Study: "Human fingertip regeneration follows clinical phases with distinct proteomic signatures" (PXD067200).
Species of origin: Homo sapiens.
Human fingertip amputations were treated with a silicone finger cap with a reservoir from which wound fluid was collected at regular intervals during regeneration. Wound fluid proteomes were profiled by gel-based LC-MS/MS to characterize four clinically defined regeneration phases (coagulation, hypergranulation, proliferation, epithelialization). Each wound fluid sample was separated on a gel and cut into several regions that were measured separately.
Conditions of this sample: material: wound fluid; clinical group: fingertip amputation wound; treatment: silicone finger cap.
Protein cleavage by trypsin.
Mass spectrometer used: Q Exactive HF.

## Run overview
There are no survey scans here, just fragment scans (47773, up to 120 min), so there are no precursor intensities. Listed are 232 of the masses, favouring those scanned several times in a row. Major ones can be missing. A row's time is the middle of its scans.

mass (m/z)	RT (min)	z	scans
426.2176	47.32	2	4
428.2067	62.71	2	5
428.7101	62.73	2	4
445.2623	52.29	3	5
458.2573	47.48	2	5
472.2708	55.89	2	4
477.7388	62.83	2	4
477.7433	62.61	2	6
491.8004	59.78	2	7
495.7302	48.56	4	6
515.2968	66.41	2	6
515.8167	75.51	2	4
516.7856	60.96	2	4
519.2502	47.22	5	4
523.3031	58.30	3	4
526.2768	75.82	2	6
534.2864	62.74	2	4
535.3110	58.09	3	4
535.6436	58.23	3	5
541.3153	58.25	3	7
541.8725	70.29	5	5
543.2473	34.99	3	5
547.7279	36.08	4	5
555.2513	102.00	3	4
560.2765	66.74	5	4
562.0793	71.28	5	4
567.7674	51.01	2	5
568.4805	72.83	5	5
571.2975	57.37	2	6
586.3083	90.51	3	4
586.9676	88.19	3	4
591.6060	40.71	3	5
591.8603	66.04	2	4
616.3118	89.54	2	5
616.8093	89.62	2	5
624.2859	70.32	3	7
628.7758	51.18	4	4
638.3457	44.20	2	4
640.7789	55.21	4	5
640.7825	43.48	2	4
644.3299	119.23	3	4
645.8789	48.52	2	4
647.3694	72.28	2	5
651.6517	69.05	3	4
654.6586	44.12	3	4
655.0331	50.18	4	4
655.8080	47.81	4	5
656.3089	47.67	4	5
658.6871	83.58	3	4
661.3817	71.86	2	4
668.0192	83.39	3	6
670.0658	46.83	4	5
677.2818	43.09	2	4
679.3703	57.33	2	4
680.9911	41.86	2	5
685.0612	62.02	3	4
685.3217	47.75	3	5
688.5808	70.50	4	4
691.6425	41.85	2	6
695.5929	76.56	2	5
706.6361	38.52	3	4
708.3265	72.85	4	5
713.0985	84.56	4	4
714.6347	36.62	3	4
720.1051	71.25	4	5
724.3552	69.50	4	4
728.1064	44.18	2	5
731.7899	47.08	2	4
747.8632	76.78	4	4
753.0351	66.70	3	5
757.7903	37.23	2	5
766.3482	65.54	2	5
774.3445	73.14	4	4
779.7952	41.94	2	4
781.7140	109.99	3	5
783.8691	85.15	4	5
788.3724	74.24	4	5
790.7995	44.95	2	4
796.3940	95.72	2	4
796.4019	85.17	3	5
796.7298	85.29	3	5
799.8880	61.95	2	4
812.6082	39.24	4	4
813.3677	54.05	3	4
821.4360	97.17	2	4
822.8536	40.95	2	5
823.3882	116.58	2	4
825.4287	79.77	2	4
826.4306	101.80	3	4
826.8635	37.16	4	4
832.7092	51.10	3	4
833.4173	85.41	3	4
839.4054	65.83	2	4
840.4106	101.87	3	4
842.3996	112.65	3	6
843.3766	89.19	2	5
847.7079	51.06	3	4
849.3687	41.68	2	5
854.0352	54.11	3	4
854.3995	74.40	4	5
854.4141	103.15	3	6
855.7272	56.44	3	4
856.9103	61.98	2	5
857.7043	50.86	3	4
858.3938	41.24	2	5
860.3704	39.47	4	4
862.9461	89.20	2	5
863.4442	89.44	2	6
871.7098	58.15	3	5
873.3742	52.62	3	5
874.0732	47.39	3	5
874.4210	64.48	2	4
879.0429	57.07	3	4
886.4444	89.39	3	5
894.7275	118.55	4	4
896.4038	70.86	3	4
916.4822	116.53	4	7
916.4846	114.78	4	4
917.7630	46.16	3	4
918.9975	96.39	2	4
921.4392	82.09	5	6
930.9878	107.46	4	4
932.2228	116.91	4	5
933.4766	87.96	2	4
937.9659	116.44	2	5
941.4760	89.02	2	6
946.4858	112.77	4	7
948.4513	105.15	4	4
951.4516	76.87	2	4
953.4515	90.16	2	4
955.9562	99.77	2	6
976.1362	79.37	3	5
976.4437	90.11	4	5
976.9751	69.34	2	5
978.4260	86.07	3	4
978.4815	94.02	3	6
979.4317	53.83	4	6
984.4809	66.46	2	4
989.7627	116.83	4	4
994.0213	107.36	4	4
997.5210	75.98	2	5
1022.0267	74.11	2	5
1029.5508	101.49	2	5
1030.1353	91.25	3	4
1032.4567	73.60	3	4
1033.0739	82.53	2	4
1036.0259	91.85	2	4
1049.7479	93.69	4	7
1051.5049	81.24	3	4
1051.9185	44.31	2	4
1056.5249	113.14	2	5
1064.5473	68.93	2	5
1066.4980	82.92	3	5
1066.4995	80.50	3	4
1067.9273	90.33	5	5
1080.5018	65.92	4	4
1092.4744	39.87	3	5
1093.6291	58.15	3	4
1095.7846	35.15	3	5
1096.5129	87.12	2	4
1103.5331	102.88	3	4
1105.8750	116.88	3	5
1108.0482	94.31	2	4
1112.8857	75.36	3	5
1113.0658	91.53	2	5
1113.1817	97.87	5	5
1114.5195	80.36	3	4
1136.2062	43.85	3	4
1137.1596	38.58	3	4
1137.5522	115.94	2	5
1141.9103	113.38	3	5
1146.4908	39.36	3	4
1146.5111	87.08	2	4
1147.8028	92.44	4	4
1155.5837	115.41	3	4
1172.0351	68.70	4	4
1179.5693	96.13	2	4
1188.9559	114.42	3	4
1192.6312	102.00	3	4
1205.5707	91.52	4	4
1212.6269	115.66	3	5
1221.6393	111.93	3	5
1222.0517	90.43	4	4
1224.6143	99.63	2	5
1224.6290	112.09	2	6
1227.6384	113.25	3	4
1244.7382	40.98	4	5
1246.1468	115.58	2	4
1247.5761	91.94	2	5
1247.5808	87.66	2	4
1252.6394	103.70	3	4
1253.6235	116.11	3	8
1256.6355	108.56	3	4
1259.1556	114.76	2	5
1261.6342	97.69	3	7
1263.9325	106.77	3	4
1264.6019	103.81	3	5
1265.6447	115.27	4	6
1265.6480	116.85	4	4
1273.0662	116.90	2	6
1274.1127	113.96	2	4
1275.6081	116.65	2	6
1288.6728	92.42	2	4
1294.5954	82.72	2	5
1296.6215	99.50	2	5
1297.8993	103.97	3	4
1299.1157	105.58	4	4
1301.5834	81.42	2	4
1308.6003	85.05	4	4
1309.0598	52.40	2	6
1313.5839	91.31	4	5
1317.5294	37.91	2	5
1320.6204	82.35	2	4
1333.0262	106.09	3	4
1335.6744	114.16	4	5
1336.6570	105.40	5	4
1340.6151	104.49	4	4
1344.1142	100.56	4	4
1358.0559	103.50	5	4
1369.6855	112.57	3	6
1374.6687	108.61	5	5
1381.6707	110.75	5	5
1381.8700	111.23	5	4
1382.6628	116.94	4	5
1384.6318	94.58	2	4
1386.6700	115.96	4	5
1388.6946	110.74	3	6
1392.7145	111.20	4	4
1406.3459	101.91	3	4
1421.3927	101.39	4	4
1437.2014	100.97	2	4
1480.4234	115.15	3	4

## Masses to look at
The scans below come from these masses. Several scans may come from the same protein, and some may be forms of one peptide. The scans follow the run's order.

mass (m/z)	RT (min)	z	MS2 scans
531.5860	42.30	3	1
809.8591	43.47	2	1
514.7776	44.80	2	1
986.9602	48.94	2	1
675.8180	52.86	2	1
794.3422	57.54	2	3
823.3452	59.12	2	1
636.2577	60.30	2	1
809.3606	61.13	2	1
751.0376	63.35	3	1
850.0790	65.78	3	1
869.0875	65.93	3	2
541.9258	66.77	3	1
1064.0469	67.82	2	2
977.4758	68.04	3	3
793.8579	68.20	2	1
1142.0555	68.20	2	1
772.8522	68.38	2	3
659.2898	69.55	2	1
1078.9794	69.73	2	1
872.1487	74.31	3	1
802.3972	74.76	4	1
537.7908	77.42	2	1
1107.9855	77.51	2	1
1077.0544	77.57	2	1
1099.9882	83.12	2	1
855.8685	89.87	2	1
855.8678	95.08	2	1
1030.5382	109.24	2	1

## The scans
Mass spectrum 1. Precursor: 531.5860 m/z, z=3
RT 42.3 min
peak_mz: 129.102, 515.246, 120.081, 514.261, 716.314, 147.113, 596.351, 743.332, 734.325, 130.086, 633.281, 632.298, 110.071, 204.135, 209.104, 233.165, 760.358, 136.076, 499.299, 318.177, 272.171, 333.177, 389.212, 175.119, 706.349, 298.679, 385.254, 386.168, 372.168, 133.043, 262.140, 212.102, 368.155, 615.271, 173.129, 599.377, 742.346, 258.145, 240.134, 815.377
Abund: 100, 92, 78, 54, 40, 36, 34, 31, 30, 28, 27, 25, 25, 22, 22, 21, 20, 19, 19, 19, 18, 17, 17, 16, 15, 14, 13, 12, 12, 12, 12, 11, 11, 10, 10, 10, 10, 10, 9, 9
Putative peptide: no peptide assigned

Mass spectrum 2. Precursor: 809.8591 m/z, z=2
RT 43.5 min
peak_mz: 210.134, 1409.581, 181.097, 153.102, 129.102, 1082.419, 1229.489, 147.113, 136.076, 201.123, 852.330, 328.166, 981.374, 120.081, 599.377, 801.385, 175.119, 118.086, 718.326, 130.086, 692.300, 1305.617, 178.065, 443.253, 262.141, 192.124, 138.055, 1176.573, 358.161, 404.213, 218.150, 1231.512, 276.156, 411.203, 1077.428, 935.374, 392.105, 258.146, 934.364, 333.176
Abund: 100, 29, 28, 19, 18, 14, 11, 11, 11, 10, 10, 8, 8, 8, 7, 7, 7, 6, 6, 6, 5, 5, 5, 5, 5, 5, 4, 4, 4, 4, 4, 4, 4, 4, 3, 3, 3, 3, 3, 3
Putative peptide: not identified

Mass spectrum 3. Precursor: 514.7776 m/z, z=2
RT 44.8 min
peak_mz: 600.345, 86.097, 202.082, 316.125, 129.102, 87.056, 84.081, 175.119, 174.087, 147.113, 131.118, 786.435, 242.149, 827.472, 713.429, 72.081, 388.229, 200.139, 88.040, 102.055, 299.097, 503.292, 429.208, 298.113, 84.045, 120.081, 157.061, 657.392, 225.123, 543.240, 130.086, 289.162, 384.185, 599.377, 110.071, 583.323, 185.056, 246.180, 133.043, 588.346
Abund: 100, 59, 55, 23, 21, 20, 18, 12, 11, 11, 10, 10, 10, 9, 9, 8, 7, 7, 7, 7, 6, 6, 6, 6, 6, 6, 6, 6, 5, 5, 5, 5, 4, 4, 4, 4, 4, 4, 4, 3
Putative peptide: NSNIPTNLR
Conf.: almost certain, 99%
Annotated peaks: 86.097 (imm. L/I) | 87.056 (a1) | 174.087 (a2) | 175.119 (y1) | 185.056 (b2-NH3) | 202.082 (b2) | 298.113 (b3-H2O) | 299.097 (b3-NH3) | 316.125 (b3) | 429.208 (b4) | 503.292 (y4) | 583.323 (y5-NH3) | 600.345 (y5) | 713.429 (y6) | 827.472 (y7)

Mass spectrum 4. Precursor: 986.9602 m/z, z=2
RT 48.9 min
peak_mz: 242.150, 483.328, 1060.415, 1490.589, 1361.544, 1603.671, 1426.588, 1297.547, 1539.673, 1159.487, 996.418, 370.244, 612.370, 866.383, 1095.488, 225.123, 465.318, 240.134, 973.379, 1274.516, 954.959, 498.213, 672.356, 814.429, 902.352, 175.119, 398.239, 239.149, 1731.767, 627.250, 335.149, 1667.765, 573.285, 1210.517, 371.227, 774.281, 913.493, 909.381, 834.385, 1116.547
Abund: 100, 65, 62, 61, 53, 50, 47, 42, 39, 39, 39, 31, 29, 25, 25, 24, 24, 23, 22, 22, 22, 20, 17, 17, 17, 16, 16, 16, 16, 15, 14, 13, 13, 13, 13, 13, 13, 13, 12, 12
Putative peptide: IQKLESDVSAQM(ox)EYC(cam)R
Conf.: almost certain, 99%
Annotated peaks: 175.119 (y1) | 225.123 (b2-NH3) | 242.150 (b2) | 335.149 (y2) | 370.244 (b3) | 371.227 (int. KLE) | 465.318 (b4-H2O) | 483.328 (b4) | 498.213 (y3) | 612.370 (b5) | 627.250 (y4) | 774.281 (y5) | 814.429 (b7) | 834.385 (y14-CH4SO++) | 866.383 (y14++) | 902.352 (y6) | 909.381 (y7-CH4SO) | 913.493 (b8) | 954.959 (p-CH4SO++) | 973.379 (y7) | 996.418 (y8-CH4SO) | 1060.415 (y8) | 1095.488 (y9-CH4SO) | 1159.487 (y9) | 1210.517 (y10-CH4SO) | 1274.516 (y10) | 1297.547 (y11-CH4SO) | 1361.544 (y11) | 1426.588 (y12-CH4SO) | 1490.589 (y12) | 1539.673 (y13-CH4SO) | 1603.671 (y13) | 1667.765 (y14-CH4SO) | 1731.767 (y14)

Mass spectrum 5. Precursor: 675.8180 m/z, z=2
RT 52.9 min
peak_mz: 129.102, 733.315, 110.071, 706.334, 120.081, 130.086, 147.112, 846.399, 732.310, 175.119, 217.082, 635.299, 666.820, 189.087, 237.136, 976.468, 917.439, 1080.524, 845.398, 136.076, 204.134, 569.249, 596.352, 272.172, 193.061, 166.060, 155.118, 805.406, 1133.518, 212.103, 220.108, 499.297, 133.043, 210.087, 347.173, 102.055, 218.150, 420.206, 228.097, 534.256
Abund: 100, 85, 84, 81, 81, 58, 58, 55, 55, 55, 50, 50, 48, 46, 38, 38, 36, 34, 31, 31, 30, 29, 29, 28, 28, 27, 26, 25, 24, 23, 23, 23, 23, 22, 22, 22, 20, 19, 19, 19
Putative peptide: (ac)-QGFGNVATNTDGK
Conf.: highly likely, 85%
Annotated peaks: 120.081 (imm. F) | 129.102 (y1-H2O) | 130.086 (y1-NH3) | 147.112 (y1) | 204.134 (y2) | 210.087 (b2-H2O) | 228.097 (b2) | 347.173 (a3) | 420.206 (y4) | 534.256 (y5) | 635.299 (y6) | 706.334 (y7) | 805.406 (y8) | 976.468 (y10)

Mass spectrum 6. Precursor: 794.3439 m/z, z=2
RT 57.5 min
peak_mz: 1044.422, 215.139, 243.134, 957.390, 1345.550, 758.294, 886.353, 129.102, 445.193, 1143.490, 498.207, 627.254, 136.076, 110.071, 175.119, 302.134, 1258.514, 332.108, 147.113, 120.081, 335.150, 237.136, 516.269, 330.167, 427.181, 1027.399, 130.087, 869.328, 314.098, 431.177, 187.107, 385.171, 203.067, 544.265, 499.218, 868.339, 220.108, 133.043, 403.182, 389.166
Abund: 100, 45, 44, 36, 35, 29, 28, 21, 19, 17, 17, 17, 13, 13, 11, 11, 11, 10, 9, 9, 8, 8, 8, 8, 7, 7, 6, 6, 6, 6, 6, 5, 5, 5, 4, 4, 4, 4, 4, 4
Relative to scan 4, the neutral mass is about 385.23 Da lighter. Recurring here: scan 4's y1, y2, y3 and y4.
Putative peptide: LESDVSAQMEYC(cam)R
Conf.: almost certain, 99%
Annotated peaks: 133.043 (imm. C(cam)) | 136.076 (imm. Y) | 175.119 (y1) | 187.107 (int. VS) | 203.067 (int. SD) | 215.139 (a2) | 243.134 (b2) | 302.134 (int. SDV) | 314.098 (int. ESD-H2O) | 330.167 (b3) | 332.108 (int. ESD) | 335.150 (y2) | 389.166 (int. SDVS) | 427.181 (b4-H2O) | 431.177 (int. ESDV) | 445.193 (b4) | 498.207 (y3) | 516.269 (a5) | 544.265 (b5) | 627.254 (y4) | 758.294 (y5) | 868.339 (y6-H2O) | 869.328 (y6-NH3) | 886.353 (y6) | 957.390 (y7) | 1027.399 (y8-NH3) | 1044.422 (y8) | 1143.490 (y9) | 1258.514 (y10) | 1345.550 (y11)

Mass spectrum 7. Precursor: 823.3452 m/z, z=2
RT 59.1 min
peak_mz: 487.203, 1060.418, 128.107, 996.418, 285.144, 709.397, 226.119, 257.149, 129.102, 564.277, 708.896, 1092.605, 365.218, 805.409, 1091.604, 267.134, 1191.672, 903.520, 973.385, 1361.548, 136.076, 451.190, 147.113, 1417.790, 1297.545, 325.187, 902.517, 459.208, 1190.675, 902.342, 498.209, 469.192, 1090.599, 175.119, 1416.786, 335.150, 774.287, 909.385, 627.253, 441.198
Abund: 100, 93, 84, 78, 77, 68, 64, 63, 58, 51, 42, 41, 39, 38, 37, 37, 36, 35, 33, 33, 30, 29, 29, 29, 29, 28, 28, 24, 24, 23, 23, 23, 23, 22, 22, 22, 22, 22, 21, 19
Relative to scan 6, this peptide measures about 58.00 Da heavier. The peaks in common include that scan's y1, y2, y3 and y4.
Putative peptide: (ac)-LESDVSAQM(ox)EYC(cam)R
Conf.: highly likely, 85%
Annotated peaks: 128.107 (a1) | 136.076 (imm. Y) | 175.119 (y1) | 257.149 (a2) | 267.134 (b2-H2O) | 285.144 (b2) | 335.150 (y2) | 459.208 (a4) | 469.192 (b4-H2O) | 487.203 (b4) | 498.209 (y3) | 627.253 (y4) | 774.287 (y5) | 902.342 (y6) | 909.385 (y7-CH4SO) | 973.385 (y7) | 996.418 (y8-CH4SO) | 1060.418 (y8) | 1297.545 (y11-CH4SO) | 1361.548 (y11)

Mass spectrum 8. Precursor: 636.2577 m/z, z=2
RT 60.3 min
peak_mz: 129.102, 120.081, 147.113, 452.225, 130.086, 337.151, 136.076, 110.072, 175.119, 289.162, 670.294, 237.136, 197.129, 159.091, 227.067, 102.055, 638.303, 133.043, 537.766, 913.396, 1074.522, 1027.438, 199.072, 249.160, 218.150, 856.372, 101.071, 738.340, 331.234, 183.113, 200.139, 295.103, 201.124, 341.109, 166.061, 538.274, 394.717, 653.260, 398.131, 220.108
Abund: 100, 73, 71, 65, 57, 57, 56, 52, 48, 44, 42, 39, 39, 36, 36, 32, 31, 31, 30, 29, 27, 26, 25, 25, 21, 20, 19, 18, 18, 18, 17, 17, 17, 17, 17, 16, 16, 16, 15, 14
Putative peptide: EDGGGWW(diox)YNR
Conf.: more likely than not, 80%
Also possible: EDGGGW(diox)WYNR - less likely, 10%
Annotated peaks, assuming the first: 102.055 (a1) | 136.076 (imm. Y) | 159.091 (imm. W) | 175.119 (y1) | 227.067 (b2-H2O) | 289.162 (y2) | 341.109 (b4-H2O) | 398.131 (b5-H2O) | 452.225 (y3) | 670.294 (y4) | 856.372 (y5) | 913.396 (y6) | 1027.438 (y8)

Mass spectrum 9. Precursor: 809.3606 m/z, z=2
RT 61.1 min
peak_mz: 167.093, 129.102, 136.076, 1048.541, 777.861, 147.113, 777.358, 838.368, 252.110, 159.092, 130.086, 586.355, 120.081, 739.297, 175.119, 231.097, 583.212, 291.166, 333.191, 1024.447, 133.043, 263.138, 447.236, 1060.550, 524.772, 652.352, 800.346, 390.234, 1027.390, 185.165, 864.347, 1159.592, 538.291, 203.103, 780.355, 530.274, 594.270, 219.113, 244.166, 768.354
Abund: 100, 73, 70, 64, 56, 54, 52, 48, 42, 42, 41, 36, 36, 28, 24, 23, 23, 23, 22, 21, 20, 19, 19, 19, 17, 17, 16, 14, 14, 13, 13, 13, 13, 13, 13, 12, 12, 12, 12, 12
Putative peptide: H(cam)GTDDGVVWM(ox)NWK
Conf.: about even, 60%
Also possible: (cam)-HGTDDGVVWM(ox)NWK - less likely, 5%
Annotated peaks, assuming the first: 129.102 (y1-H2O) | 130.086 (y1-NH3) | 147.113 (y1) | 159.092 (imm. W) | 167.093 (a1) | 252.110 (b2) | 333.191 (y2) | 447.236 (y3) | 530.274 (y4-CH4SO) | 583.212 (b5) | 594.270 (y4) | 739.297 (b7) | 777.358 (p-CH4SO++) | 777.861 (p-CH4SO++ 13C) | 780.355 (y5) | 800.346 (p-H2O++) | 838.368 (b8) | 1024.447 (b9)

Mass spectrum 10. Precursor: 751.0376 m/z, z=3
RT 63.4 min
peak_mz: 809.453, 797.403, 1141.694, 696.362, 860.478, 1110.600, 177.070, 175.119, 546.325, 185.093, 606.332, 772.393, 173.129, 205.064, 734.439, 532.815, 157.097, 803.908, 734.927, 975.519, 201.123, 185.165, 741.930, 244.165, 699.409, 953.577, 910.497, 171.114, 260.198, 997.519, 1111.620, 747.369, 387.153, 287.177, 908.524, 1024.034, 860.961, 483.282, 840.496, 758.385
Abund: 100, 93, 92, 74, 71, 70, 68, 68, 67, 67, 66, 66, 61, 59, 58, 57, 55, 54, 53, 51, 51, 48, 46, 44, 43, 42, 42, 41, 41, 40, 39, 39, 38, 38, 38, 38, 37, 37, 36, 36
Putative peptide: M(ox)GPTELLIEM(ox)EDWKGDKVK
Conf.: highly likely, 90%
Annotated peaks: 177.070 (a2) | 205.064 (b2) | 546.325 (y5) | 747.369 (y12++) | 758.385 (b7) | 803.908 (y13++) | 975.519 (y8) | 1024.034 (y17++)

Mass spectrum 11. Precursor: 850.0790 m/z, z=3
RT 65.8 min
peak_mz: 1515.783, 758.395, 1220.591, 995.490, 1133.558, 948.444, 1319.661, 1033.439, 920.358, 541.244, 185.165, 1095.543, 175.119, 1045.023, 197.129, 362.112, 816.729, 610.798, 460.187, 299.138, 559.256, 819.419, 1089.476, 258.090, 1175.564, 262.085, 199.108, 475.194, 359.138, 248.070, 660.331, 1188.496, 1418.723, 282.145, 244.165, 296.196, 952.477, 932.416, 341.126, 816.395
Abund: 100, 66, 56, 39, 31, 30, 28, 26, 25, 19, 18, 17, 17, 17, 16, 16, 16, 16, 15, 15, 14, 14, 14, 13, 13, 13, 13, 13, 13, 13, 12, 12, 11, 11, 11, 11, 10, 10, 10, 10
Putative peptide: TPC(cam)TVSC(cam)NIPVVSGKEC(cam)EEIIR
Conf.: almost certain, 98%
Annotated peaks: 175.119 (y1) | 197.129 (int. PV) | 199.108 (b2) | 248.070 (int. SC(cam)) | 258.090 (int. PC(cam)) | 262.085 (int. C(cam)T) | 296.196 (int. PVV) | 341.126 (b3-H2O) | 359.138 (b3) | 362.112 (int. SC(cam)N) | 460.187 (b4) | 475.194 (int. SC(cam)NI) | 541.244 (b5-H2O) | 559.256 (b5) | 610.798 (y10++) | 660.331 (y11++) | 758.395 (y13++) | 816.395 (y21+++) | 816.729 (y21+++ 13C) | 920.358 (b8) | 948.444 (y7) | 995.490 (y17++) | 1033.439 (b9) | 1045.023 (y18++) | 1095.543 (y19++) | 1133.558 (y9) | 1175.564 (y20++) | 1220.591 (y10) | 1319.661 (y11) | 1418.723 (y12) | 1515.783 (y13)

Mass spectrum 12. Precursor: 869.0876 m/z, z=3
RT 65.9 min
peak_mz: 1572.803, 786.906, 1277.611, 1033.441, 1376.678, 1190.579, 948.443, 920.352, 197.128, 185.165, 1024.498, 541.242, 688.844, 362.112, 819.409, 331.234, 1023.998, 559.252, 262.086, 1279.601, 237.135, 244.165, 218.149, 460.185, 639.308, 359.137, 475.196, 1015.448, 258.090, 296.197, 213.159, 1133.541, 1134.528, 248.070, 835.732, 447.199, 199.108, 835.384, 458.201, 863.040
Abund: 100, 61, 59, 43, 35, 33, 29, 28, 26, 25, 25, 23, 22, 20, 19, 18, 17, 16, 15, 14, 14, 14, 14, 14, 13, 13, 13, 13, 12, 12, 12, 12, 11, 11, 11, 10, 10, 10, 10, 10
Against scan 11, this peptide measures about 57.03 Da heavier. The peaks in common include scan 11's b2, b3, b4, b5, b8, b9 and y7. Moved by the same mass, divided by the ion's charge: that scan's y9 to 1190.579, y10 to 1277.611, y10++ to 639.308, y11 to 1376.678, y11++ to 688.844.
Putative peptide: TPC(cam)TVSC(cam)NIPVVSGK(cam)EC(cam)EEIIR
Conf.: more likely than not, 75%
Annotated peaks: 197.128 (int. PV) | 199.108 (b2) | 248.070 (int. SC(cam)) | 258.090 (int. PC(cam)) | 262.086 (int. C(cam)T) | 296.197 (int. PVV) | 359.137 (b3) | 362.112 (int. SC(cam)N) | 460.185 (b4) | 475.196 (int. K(cam)EC(cam)) | 541.242 (b5-H2O) | 559.252 (b5) | 639.308 (y10++) | 688.844 (y11++) | 786.906 (y13++) | 920.352 (b8) | 948.443 (y7) | 1023.998 (y17++) | 1024.498 (y17++ 13C) | 1033.441 (b9) | 1190.579 (y9) | 1277.611 (y10) | 1376.678 (y11) | 1572.803 (y13)

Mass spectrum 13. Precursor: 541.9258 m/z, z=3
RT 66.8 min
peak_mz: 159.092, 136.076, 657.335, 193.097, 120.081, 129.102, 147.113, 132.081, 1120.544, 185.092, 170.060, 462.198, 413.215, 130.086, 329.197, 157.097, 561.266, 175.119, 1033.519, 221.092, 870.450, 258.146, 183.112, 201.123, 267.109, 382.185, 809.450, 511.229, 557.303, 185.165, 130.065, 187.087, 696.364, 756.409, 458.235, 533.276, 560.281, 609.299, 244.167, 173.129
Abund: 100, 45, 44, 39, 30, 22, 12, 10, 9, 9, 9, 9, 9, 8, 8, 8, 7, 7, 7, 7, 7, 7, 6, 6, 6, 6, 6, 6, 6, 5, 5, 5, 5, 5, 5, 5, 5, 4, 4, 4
Putative peptide: GYWPSYNVPFHEK
Conf.: almost certain, 99%
Annotated peaks: 120.081 (imm. F) | 129.102 (y1-H2O) | 130.086 (y1-NH3) | 136.076 (imm. Y) | 147.113 (y1) | 157.097 (int. PS-CO) | 159.092 (imm. W) | 185.092 (int. PS) | 193.097 (a2) | 221.092 (b2) | 258.146 (y2-H2O) | 267.109 (int. HE) | 382.185 (int. PFH) | 413.215 (y3) | 462.198 (int. PSYN) | 511.229 (int. PFHE) | 560.281 (y4) | 561.266 (int. PSYNV) | 609.299 (y10++) | 657.335 (y5) | 756.409 (y6) | 870.450 (y7) | 1033.519 (y8) | 1120.544 (y9)

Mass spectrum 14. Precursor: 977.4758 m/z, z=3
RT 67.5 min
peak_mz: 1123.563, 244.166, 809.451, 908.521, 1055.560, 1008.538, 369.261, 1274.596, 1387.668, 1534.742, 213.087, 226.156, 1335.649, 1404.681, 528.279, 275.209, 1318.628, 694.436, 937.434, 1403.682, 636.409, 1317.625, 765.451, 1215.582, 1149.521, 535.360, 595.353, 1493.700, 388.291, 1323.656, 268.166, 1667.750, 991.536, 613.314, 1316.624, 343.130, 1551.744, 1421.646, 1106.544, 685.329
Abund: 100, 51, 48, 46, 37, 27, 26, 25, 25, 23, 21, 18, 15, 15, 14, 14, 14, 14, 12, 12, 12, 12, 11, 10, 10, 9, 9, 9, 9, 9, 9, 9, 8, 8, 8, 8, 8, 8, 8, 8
Putative peptide: no confident match

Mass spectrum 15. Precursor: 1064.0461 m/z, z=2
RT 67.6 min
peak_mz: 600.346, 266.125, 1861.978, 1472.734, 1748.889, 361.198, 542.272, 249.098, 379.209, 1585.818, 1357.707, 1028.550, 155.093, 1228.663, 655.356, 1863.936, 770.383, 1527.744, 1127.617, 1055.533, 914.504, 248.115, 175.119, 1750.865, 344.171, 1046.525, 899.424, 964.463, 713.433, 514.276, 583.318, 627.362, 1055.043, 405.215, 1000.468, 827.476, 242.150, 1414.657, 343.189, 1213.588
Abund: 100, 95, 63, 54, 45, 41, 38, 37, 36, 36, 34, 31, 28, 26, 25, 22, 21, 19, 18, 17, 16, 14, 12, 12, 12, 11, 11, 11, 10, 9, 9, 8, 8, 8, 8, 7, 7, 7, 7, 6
Compared with scan 3, this peptide measures about 1098.54 Da heavier. Recurring here: that scan's y1, y5, y6 and y7. Shifted by that mass: that scan's b3 to 1414.657 (b12 here), b4 to 1527.744 (b13 here).
Putative peptide: HQLYIDETVNSNIPTNLR
Conf.: almost certain, 99%
Annotated peaks: 175.119 (y1) | 242.150 (int. QL) | 248.115 (b2-H2O) | 249.098 (b2-NH3) | 266.125 (b2) | 361.198 (b3-H2O) | 379.209 (b3) | 405.215 (int. QLY) | 514.276 (a4) | 542.272 (b4) | 583.318 (y5-NH3) | 600.346 (y5) | 627.362 (a5) | 655.356 (b5) | 713.433 (y6) | 770.383 (b6) | 827.476 (y7) | 899.424 (b7) | 914.504 (y8) | 1000.468 (b8) | 1028.550 (y9) | 1055.043 (p-H2O++) | 1055.533 (p-NH3++) | 1127.617 (y10) | 1213.588 (b10) | 1228.663 (y11) | 1357.707 (y12) | 1414.657 (b12) | 1472.734 (y13) | 1527.744 (b13) | 1585.818 (y14) | 1748.889 (y15) | 1861.978 (y16)

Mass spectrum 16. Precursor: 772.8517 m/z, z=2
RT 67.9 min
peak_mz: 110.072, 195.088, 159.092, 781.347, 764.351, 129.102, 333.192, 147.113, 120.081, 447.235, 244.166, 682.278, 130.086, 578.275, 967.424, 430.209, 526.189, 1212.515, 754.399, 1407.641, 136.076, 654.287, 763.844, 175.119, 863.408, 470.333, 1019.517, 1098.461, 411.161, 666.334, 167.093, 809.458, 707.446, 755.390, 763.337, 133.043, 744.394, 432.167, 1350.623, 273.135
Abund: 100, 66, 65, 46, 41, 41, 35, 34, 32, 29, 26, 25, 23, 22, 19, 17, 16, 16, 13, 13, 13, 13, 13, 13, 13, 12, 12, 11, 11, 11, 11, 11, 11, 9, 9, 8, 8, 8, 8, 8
Putative peptide: HGTDDGVVWMNWK
Conf.: almost certain, 99%
Annotated peaks: 110.072 (imm. H) | 129.102 (y1-H2O) | 130.086 (y1-NH3) | 147.113 (y1) | 159.092 (imm. W) | 167.093 (a2) | 195.088 (b2) | 333.192 (y2) | 411.161 (b4) | 430.209 (y3-NH3) | 432.167 (int. WMN) | 447.235 (y3) | 526.189 (b5) | 578.275 (y4) | 654.287 (a7) | 682.278 (b7) | 763.337 (b8-H2O) | 763.844 (p-H2O++) | 764.351 (y5) | 781.347 (b8) | 863.408 (y6) | 967.424 (b9) | 1019.517 (y8) | 1098.461 (b10) | 1212.515 (b11) | 1350.623 (y11) | 1407.641 (y12)

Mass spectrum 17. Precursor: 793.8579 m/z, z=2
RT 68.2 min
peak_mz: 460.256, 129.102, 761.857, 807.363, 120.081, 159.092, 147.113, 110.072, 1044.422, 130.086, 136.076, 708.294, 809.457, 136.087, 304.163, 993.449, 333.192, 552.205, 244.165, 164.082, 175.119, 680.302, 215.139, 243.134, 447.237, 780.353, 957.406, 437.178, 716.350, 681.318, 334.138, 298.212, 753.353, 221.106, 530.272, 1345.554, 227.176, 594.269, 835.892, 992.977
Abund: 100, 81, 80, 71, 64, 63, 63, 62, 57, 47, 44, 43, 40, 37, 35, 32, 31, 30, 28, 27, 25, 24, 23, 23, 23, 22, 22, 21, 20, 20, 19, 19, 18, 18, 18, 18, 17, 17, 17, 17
Against scan 16, this peptide measures about 42.01 Da heavier. Shared peaks include that scan's y1, y2 and y3.
Putative peptide: (+26)-HGTDDGVVWM(ox)NWK
Conf.: more likely than not, 80%
Annotated peaks: 110.072 (imm. H) | 129.102 (y1-H2O) | 130.086 (y1-NH3) | 136.087 (a1) | 147.113 (y1) | 159.092 (imm. W) | 164.082 (b1) | 221.106 (b2) | 333.192 (y2) | 437.178 (b4) | 447.237 (y3) | 530.272 (y4-CH4SO) | 552.205 (b5) | 594.269 (y4) | 680.302 (a7) | 708.294 (b7) | 716.350 (y5-CH4SO) | 761.857 (p-CH4SO++) | 780.353 (y5) | 807.363 (b8) | 993.449 (b9)

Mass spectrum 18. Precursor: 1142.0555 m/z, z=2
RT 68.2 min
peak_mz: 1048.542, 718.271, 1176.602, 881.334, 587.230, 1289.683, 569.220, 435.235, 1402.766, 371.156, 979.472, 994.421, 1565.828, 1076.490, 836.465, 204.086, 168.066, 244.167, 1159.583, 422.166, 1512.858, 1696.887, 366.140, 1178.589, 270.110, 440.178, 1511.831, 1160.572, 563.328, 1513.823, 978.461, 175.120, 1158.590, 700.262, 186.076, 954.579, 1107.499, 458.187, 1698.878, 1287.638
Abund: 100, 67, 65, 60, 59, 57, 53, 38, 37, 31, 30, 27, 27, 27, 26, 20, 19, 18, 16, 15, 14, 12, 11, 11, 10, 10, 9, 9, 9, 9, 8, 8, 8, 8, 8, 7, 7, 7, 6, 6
Putative peptide: (+26)-GGETSEMYLIQPDSSVKPYR
Conf.: highly likely, 90%
Annotated peaks: 175.120 (y1) | 270.110 (b3) | 371.156 (b4) | 435.235 (y3) | 440.178 (b5-H2O) | 458.187 (b5) | 563.328 (y4) | 569.220 (b6-H2O) | 587.230 (b6) | 700.262 (b7-H2O) | 718.271 (b7) | 836.465 (y7) | 881.334 (b8) | 994.421 (b9) | 1048.542 (y9) | 1107.499 (b10) | 1158.590 (y10-H2O) | 1159.583 (y10-NH3) | 1176.602 (y10) | 1289.683 (y11) | 1402.766 (y12) | 1565.828 (y13)

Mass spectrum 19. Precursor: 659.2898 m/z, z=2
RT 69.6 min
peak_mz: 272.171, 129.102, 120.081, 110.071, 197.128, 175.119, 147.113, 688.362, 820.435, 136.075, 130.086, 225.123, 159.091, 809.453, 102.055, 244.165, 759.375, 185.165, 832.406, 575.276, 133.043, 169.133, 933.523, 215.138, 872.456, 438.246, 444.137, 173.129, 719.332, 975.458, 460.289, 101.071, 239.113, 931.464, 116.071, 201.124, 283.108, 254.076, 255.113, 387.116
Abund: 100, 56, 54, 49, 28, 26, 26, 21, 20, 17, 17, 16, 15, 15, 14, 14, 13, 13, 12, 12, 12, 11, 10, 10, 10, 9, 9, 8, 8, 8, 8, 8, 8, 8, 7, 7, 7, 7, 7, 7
Putative peptide: (ac)-DNDGWLTSDPR
Conf.: highly likely, 85%
Annotated peaks: 159.091 (imm. W) | 175.119 (y1) | 254.076 (b2-H2O) | 272.171 (y2) | 387.116 (b3) | 444.137 (b4) | 575.276 (y5) | 688.362 (y6) | 931.464 (y8)

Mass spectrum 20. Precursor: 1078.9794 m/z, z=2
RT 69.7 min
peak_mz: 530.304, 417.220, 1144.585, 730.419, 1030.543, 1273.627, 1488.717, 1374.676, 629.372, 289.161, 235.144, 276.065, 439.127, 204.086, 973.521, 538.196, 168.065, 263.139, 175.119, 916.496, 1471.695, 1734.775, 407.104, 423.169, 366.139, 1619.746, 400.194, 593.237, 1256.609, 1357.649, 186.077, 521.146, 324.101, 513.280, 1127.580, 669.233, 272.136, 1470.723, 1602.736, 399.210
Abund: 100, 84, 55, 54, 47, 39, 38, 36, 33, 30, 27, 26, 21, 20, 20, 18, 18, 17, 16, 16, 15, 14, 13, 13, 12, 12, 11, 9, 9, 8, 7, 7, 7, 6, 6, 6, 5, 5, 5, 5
Putative peptide: VYC(cam)DMNTENGGWTVIQNR
Conf.: almost certain, 99%
Annotated peaks: 175.119 (y1) | 235.144 (a2) | 263.139 (b2) | 272.136 (y2-NH3) | 276.065 (int. C(cam)D) | 289.161 (y2) | 324.101 (int. YC(cam)) | 399.210 (y3-H2O) | 400.194 (y3-NH3) | 407.104 (int. C(cam)DM) | 417.220 (y3) | 423.169 (b3) | 439.127 (int. YC(cam)D) | 513.280 (y4-NH3) | 521.146 (int. C(cam)DMN) | 530.304 (y4) | 538.196 (b4) | 629.372 (y5) | 669.233 (b5) | 730.419 (y6) | 916.496 (y7) | 973.521 (y8) | 1030.543 (y9) | 1144.585 (y10) | 1256.609 (y11-NH3) | 1273.627 (y11) | 1357.649 (y12-NH3) | 1374.676 (y12) | 1471.695 (y13-NH3) | 1488.717 (y13) | 1602.736 (y14-NH3) | 1619.746 (y14) | 1734.775 (y15)

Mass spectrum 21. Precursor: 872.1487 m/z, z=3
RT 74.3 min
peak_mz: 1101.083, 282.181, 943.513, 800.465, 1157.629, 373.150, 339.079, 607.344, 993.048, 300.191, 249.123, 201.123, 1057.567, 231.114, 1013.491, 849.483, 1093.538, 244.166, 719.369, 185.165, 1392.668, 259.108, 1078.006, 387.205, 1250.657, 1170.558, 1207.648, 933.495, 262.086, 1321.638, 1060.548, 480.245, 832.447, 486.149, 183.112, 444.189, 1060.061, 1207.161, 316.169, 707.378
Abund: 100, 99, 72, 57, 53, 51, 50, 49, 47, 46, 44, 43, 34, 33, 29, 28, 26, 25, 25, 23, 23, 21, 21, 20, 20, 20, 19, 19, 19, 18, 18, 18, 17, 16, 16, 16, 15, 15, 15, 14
Putative peptide: SIVTDLVSQMDPHGRRTIFVLTK selected as M+1
Conf.: about even, 60%
Annotated peaks: 183.112 (b2-H2O) | 201.123 (b2) | 282.181 (b3-H2O) | 300.191 (b3) | 943.513 (b9) | 993.048 (y17++) | 1157.629 (y20++) | 1207.161 (y21++)

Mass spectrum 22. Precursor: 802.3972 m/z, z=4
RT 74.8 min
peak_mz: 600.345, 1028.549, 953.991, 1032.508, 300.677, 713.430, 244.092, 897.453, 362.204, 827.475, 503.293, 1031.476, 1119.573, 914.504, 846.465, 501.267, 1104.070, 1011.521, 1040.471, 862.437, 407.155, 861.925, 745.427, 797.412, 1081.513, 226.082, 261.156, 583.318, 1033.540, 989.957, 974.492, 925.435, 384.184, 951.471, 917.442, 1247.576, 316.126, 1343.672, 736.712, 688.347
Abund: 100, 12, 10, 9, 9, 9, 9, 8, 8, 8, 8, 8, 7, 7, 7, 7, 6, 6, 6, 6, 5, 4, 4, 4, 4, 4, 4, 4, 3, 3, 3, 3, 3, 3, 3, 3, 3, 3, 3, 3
Relative to scan 15, the neutral mass is about 1079.48 Da heavier. The peaks in common include scan 15's y5, y6, y7, y8 and y9.
Putative peptide: NEYSSELEKHQLYIDETVNSNIPTNLR
Conf.: highly likely, 90%
Annotated peaks: 226.082 (b2-H2O) | 244.092 (b2) | 300.677 (y5++) | 316.126 (int. NSN) | 407.155 (b3) | 503.293 (y4) | 583.318 (y5-NH3) | 600.345 (y5) | 713.430 (y6) | 827.475 (y7) | 914.504 (y8) | 925.435 (b15++) | 989.957 (b16++) | 1011.521 (y9-NH3) | 1028.549 (y9) | 1031.476 (b17-H2O++) | 1040.471 (b17++) | 1119.573 (y19-NH3++) | 1247.576 (b21++)

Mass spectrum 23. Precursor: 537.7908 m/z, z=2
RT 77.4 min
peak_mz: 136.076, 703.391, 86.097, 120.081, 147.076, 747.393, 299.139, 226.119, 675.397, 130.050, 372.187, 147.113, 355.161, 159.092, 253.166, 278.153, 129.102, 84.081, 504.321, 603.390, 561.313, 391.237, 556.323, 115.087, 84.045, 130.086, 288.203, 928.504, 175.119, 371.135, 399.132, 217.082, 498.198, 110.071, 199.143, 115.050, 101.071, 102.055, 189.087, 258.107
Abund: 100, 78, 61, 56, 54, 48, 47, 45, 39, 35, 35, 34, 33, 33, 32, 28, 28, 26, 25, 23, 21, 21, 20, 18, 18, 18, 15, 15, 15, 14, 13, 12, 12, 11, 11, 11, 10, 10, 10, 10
Putative peptide: none found

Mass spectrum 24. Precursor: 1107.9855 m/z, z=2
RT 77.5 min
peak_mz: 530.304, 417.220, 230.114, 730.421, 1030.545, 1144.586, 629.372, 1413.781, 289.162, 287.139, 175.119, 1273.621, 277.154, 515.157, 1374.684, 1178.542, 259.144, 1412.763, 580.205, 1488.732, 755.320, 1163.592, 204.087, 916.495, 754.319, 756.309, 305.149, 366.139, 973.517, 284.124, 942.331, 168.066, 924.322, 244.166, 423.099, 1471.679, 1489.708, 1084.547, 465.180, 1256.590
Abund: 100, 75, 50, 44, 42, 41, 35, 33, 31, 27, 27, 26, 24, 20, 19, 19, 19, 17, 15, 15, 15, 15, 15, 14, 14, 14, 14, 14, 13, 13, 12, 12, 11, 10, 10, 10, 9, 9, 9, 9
Against scan 20, this peptide measures about 58.01 Da heavier. Shared peaks include that scan's y6, y7, y8, y9, y10, y11, y12 and y13.
Putative peptide: (ac)-VYC(cam)DM(ox)NTENGGWTVIQNR
Conf.: highly likely, 85%
Annotated peaks: 175.119 (y1) | 277.154 (a2) | 287.139 (b2-H2O) | 289.162 (y2) | 305.149 (b2) | 417.220 (y3) | 423.099 (int. C(cam)DM(ox)) | 465.180 (b3) | 530.304 (y4) | 580.205 (b4) | 629.372 (y5) | 730.421 (y6) | 916.495 (y7) | 924.322 (b7-H2O) | 942.331 (b7) | 973.517 (y8) | 1030.545 (y9) | 1144.586 (y10) | 1256.590 (y11-NH3) | 1273.621 (y11) | 1374.684 (y12) | 1471.679 (y13-NH3) | 1488.732 (y13)

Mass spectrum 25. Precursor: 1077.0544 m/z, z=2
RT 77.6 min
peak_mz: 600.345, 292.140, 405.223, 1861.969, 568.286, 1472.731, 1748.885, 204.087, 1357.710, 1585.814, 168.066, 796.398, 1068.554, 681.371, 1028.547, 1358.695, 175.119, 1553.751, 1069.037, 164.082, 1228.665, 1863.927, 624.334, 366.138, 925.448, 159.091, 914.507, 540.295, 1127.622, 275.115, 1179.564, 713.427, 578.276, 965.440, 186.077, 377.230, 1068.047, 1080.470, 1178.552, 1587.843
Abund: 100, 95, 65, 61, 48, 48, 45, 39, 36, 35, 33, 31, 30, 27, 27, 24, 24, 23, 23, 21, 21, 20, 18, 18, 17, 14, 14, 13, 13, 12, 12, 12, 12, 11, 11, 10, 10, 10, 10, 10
Against scan 15, the neutral mass is about 26.02 Da heavier. The peaks in common include scan 15's y9, y10, y11, y12, y13, y14, y15 and y16. Moved by the same mass: scan 15's b2 to 292.140, b3 to 405.223, b4 to 568.286, b5 to 681.371, b6 to 796.398.
Putative peptide: (+26)-HQLYIDETVNSNIPTNLR
Conf.: highly likely, 90%
Annotated peaks: 164.082 (b1) | 175.119 (y1) | 275.115 (b2-NH3) | 292.140 (b2) | 377.230 (a3) | 405.223 (b3) | 540.295 (a4) | 568.286 (b4) | 600.345 (y5) | 681.371 (b5) | 713.427 (y6) | 796.398 (b6) | 914.507 (y8) | 925.448 (b7) | 1028.547 (y9) | 1068.047 (p-H2O++) | 1127.622 (y10) | 1228.665 (y11) | 1357.710 (y12) | 1472.731 (y13) | 1553.751 (b13) | 1585.814 (y14) | 1748.885 (y15) | 1861.969 (y16)

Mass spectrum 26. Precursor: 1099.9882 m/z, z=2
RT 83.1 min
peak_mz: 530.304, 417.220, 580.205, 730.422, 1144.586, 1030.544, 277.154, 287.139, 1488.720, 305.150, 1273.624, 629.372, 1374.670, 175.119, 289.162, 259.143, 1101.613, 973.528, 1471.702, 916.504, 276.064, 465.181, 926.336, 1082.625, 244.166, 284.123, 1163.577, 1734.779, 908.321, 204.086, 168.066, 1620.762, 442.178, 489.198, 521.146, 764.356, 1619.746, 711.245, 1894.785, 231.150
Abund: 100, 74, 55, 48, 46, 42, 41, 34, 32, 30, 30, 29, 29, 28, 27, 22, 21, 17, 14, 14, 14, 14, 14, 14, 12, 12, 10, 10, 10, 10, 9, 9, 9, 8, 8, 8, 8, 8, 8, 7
Compared with scan 24, the neutral mass is about 15.99 Da lighter. Recurring here: scan 24's y6, y7, y8, y9, y10, y11, y12 and y13. Moved by the same mass: that scan's b7 to 926.336.
Putative peptide: (ac)-VYC(cam)DMNTENGGWTVIQNR
Conf.: highly likely, 90%
Annotated peaks: 175.119 (y1) | 276.064 (int. C(cam)D) | 277.154 (a2) | 287.139 (b2-H2O) | 289.162 (y2) | 305.150 (b2) | 417.220 (y3) | 465.181 (b3) | 521.146 (int. C(cam)DMN) | 530.304 (y4) | 580.205 (b4) | 629.372 (y5) | 711.245 (b5) | 730.422 (y6) | 908.321 (b7-H2O) | 916.504 (y7) | 926.336 (b7) | 973.528 (y8) | 1030.544 (y9) | 1144.586 (y10) | 1273.624 (y11) | 1374.670 (y12) | 1471.702 (y13-NH3) | 1488.720 (y13) | 1619.746 (y14) | 1620.762 (y14 13C) | 1734.779 (y15)

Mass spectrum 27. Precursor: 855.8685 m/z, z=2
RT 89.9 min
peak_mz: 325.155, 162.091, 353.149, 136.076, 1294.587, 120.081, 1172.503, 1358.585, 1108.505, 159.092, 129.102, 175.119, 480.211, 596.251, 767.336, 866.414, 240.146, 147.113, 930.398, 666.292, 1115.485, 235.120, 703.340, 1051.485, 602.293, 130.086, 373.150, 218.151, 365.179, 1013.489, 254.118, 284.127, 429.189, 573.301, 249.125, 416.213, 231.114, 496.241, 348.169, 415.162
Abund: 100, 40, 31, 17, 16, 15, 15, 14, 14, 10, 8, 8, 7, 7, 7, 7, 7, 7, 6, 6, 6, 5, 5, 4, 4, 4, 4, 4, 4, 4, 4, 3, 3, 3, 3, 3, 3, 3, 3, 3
Putative peptide: (+26)-YYWGGQYTWDM(ox)AK
Conf.: highly likely, 85%
Annotated peaks: 129.102 (y1-H2O) | 130.086 (y1-NH3) | 136.076 (imm. Y) | 147.113 (y1) | 159.092 (imm. W) | 162.091 (a1) | 218.151 (y2) | 325.155 (a2) | 353.149 (b2) | 416.213 (y4-CH4SO) | 429.189 (int. WGGQ) | 480.211 (y4) | 596.251 (b4) | 602.293 (y5-CH4SO) | 666.292 (y5) | 703.340 (y6-CH4SO) | 767.336 (y6) | 930.398 (y7) | 1051.485 (y9-CH4SO) | 1108.505 (y10-CH4SO) | 1115.485 (y9) | 1172.503 (y10) | 1294.587 (y11-CH4SO) | 1358.585 (y11)

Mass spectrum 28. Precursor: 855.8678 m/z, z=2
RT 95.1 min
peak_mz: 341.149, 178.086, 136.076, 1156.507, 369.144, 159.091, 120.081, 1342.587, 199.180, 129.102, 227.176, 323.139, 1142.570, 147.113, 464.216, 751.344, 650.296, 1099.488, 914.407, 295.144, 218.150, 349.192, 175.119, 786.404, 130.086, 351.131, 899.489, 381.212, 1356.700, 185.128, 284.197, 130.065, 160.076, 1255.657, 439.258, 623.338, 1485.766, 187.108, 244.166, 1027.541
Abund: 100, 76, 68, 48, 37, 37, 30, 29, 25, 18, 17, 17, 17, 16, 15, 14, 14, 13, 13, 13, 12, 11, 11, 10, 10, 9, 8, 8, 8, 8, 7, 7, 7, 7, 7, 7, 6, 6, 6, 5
Putative peptide: (ac)-YYWGGQYTWDMAK
Conf.: more likely than not, 80%
Annotated peaks: 129.102 (y1-H2O) | 130.086 (y1-NH3) | 136.076 (imm. Y) | 147.113 (y1) | 159.091 (imm. W) | 178.086 (a1) | 218.150 (y2) | 341.149 (a2) | 349.192 (y3) | 351.131 (b2-H2O) | 369.144 (b2) | 464.216 (y4) | 650.296 (y5) | 751.344 (y6) | 914.407 (y7) | 1099.488 (y9) | 1156.507 (y10) | 1342.587 (y11)

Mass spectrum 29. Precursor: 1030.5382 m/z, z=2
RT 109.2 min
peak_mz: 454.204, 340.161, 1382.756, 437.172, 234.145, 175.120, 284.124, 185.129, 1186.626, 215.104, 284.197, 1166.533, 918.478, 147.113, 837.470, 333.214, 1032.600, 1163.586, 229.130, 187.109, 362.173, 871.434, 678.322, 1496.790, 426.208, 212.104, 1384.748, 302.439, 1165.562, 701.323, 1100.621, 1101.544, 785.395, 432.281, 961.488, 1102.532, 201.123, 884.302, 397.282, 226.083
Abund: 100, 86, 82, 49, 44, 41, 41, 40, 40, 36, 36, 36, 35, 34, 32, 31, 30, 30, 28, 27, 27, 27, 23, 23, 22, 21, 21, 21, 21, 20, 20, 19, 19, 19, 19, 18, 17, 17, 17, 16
Putative peptide: (pyro)-QLPGGQNPVSYVYLEVVSK
Conf.: almost certain, 99%
Annotated peaks: 147.113 (y1) | 212.104 (int. PGG) | 234.145 (y2) | 333.214 (y3) | 340.161 (int. QNP) | 362.173 (b4-NH3) | 432.281 (y4) | 454.204 (int. PGGQN) | 678.322 (b7) | 837.470 (y7) | 918.478 (y17++) | 961.488 (b10) | 1186.626 (y10) | 1382.756 (y12) | 1496.790 (y13)

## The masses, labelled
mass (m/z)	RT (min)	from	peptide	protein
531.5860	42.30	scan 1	unassigned	-
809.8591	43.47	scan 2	unassigned	-
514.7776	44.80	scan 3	NSNIPTNLR	FGB
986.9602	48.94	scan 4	IQKLESDVSAQM(ox)EYC(cam)R	FGB
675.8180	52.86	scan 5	(ac)-QGFGNVATNTDGK	FGB
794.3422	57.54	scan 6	LESDVSAQMEYC(cam)R	FGB
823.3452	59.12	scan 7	(ac)-LESDVSAQM(ox)EYC(cam)R	FGB
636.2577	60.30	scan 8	EDGGGWW(diox)YNR (site uncertain)	FGB
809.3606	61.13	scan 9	H(cam)GTDDGVVWM(ox)NWK (uncertain)	FGB, if the peptide is right
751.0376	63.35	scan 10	M(ox)GPTELLIEM(ox)EDWKGDKVK	FGB
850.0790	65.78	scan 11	TPC(cam)TVSC(cam)NIPVVSGKEC(cam)EEIIR	FGB
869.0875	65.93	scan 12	TPC(cam)TVSC(cam)NIPVVSGK(cam)EC(cam)EEIIR (uncertain)	FGB, if the peptide is right
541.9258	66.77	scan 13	GYWPSYNVPFHEK	PLBD1
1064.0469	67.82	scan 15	HQLYIDETVNSNIPTNLR	FGB
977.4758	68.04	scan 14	unassigned	-
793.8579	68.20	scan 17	(+26)-HGTDDGVVWM(ox)NWK (uncertain)	FGB, if the peptide is right
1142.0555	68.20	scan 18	(+26)-GGETSEMYLIQPDSSVKPYR	FGB
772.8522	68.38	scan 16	HGTDDGVVWMNWK	FGB
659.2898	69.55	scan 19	(ac)-DNDGWLTSDPR	FGB
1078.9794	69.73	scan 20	VYC(cam)DMNTENGGWTVIQNR	FGB
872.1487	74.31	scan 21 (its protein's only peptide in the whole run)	SIVTDLVSQMDPHGRRTIFVLTK selected as M+1 (uncertain)	OPA1, if the peptide is right (rests on one peptide)
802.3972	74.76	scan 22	NEYSSELEKHQLYIDETVNSNIPTNLR	FGB
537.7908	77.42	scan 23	unassigned	-
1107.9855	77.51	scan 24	(ac)-VYC(cam)DM(ox)NTENGGWTVIQNR	FGB
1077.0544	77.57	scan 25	(+26)-HQLYIDETVNSNIPTNLR	FGB
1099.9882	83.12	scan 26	(ac)-VYC(cam)DMNTENGGWTVIQNR	FGB
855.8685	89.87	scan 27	(+26)-YYWGGQYTWDM(ox)AK	FGB
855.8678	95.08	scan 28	(ac)-YYWGGQYTWDMAK (uncertain)	FGB, if the peptide is right
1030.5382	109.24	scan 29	(pyro)-QLPGGQNPVSYVYLEVVSK	C5

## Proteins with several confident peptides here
- Scans 3, 4, 5, 6, 7, 8, 10, 11, 15, 16, 18, 19, 20, 22, 24, 25, 26 and 27: 14 peptides of Fibrinogen beta chain (FGB, P02675). These scans cover residues 170-196, 209-246, 248-285, 301-313, 335-353, 411-421, 427-436 and 446-471 of its 491 residues. Scans 9, 12, 17 and 28 may belong here too.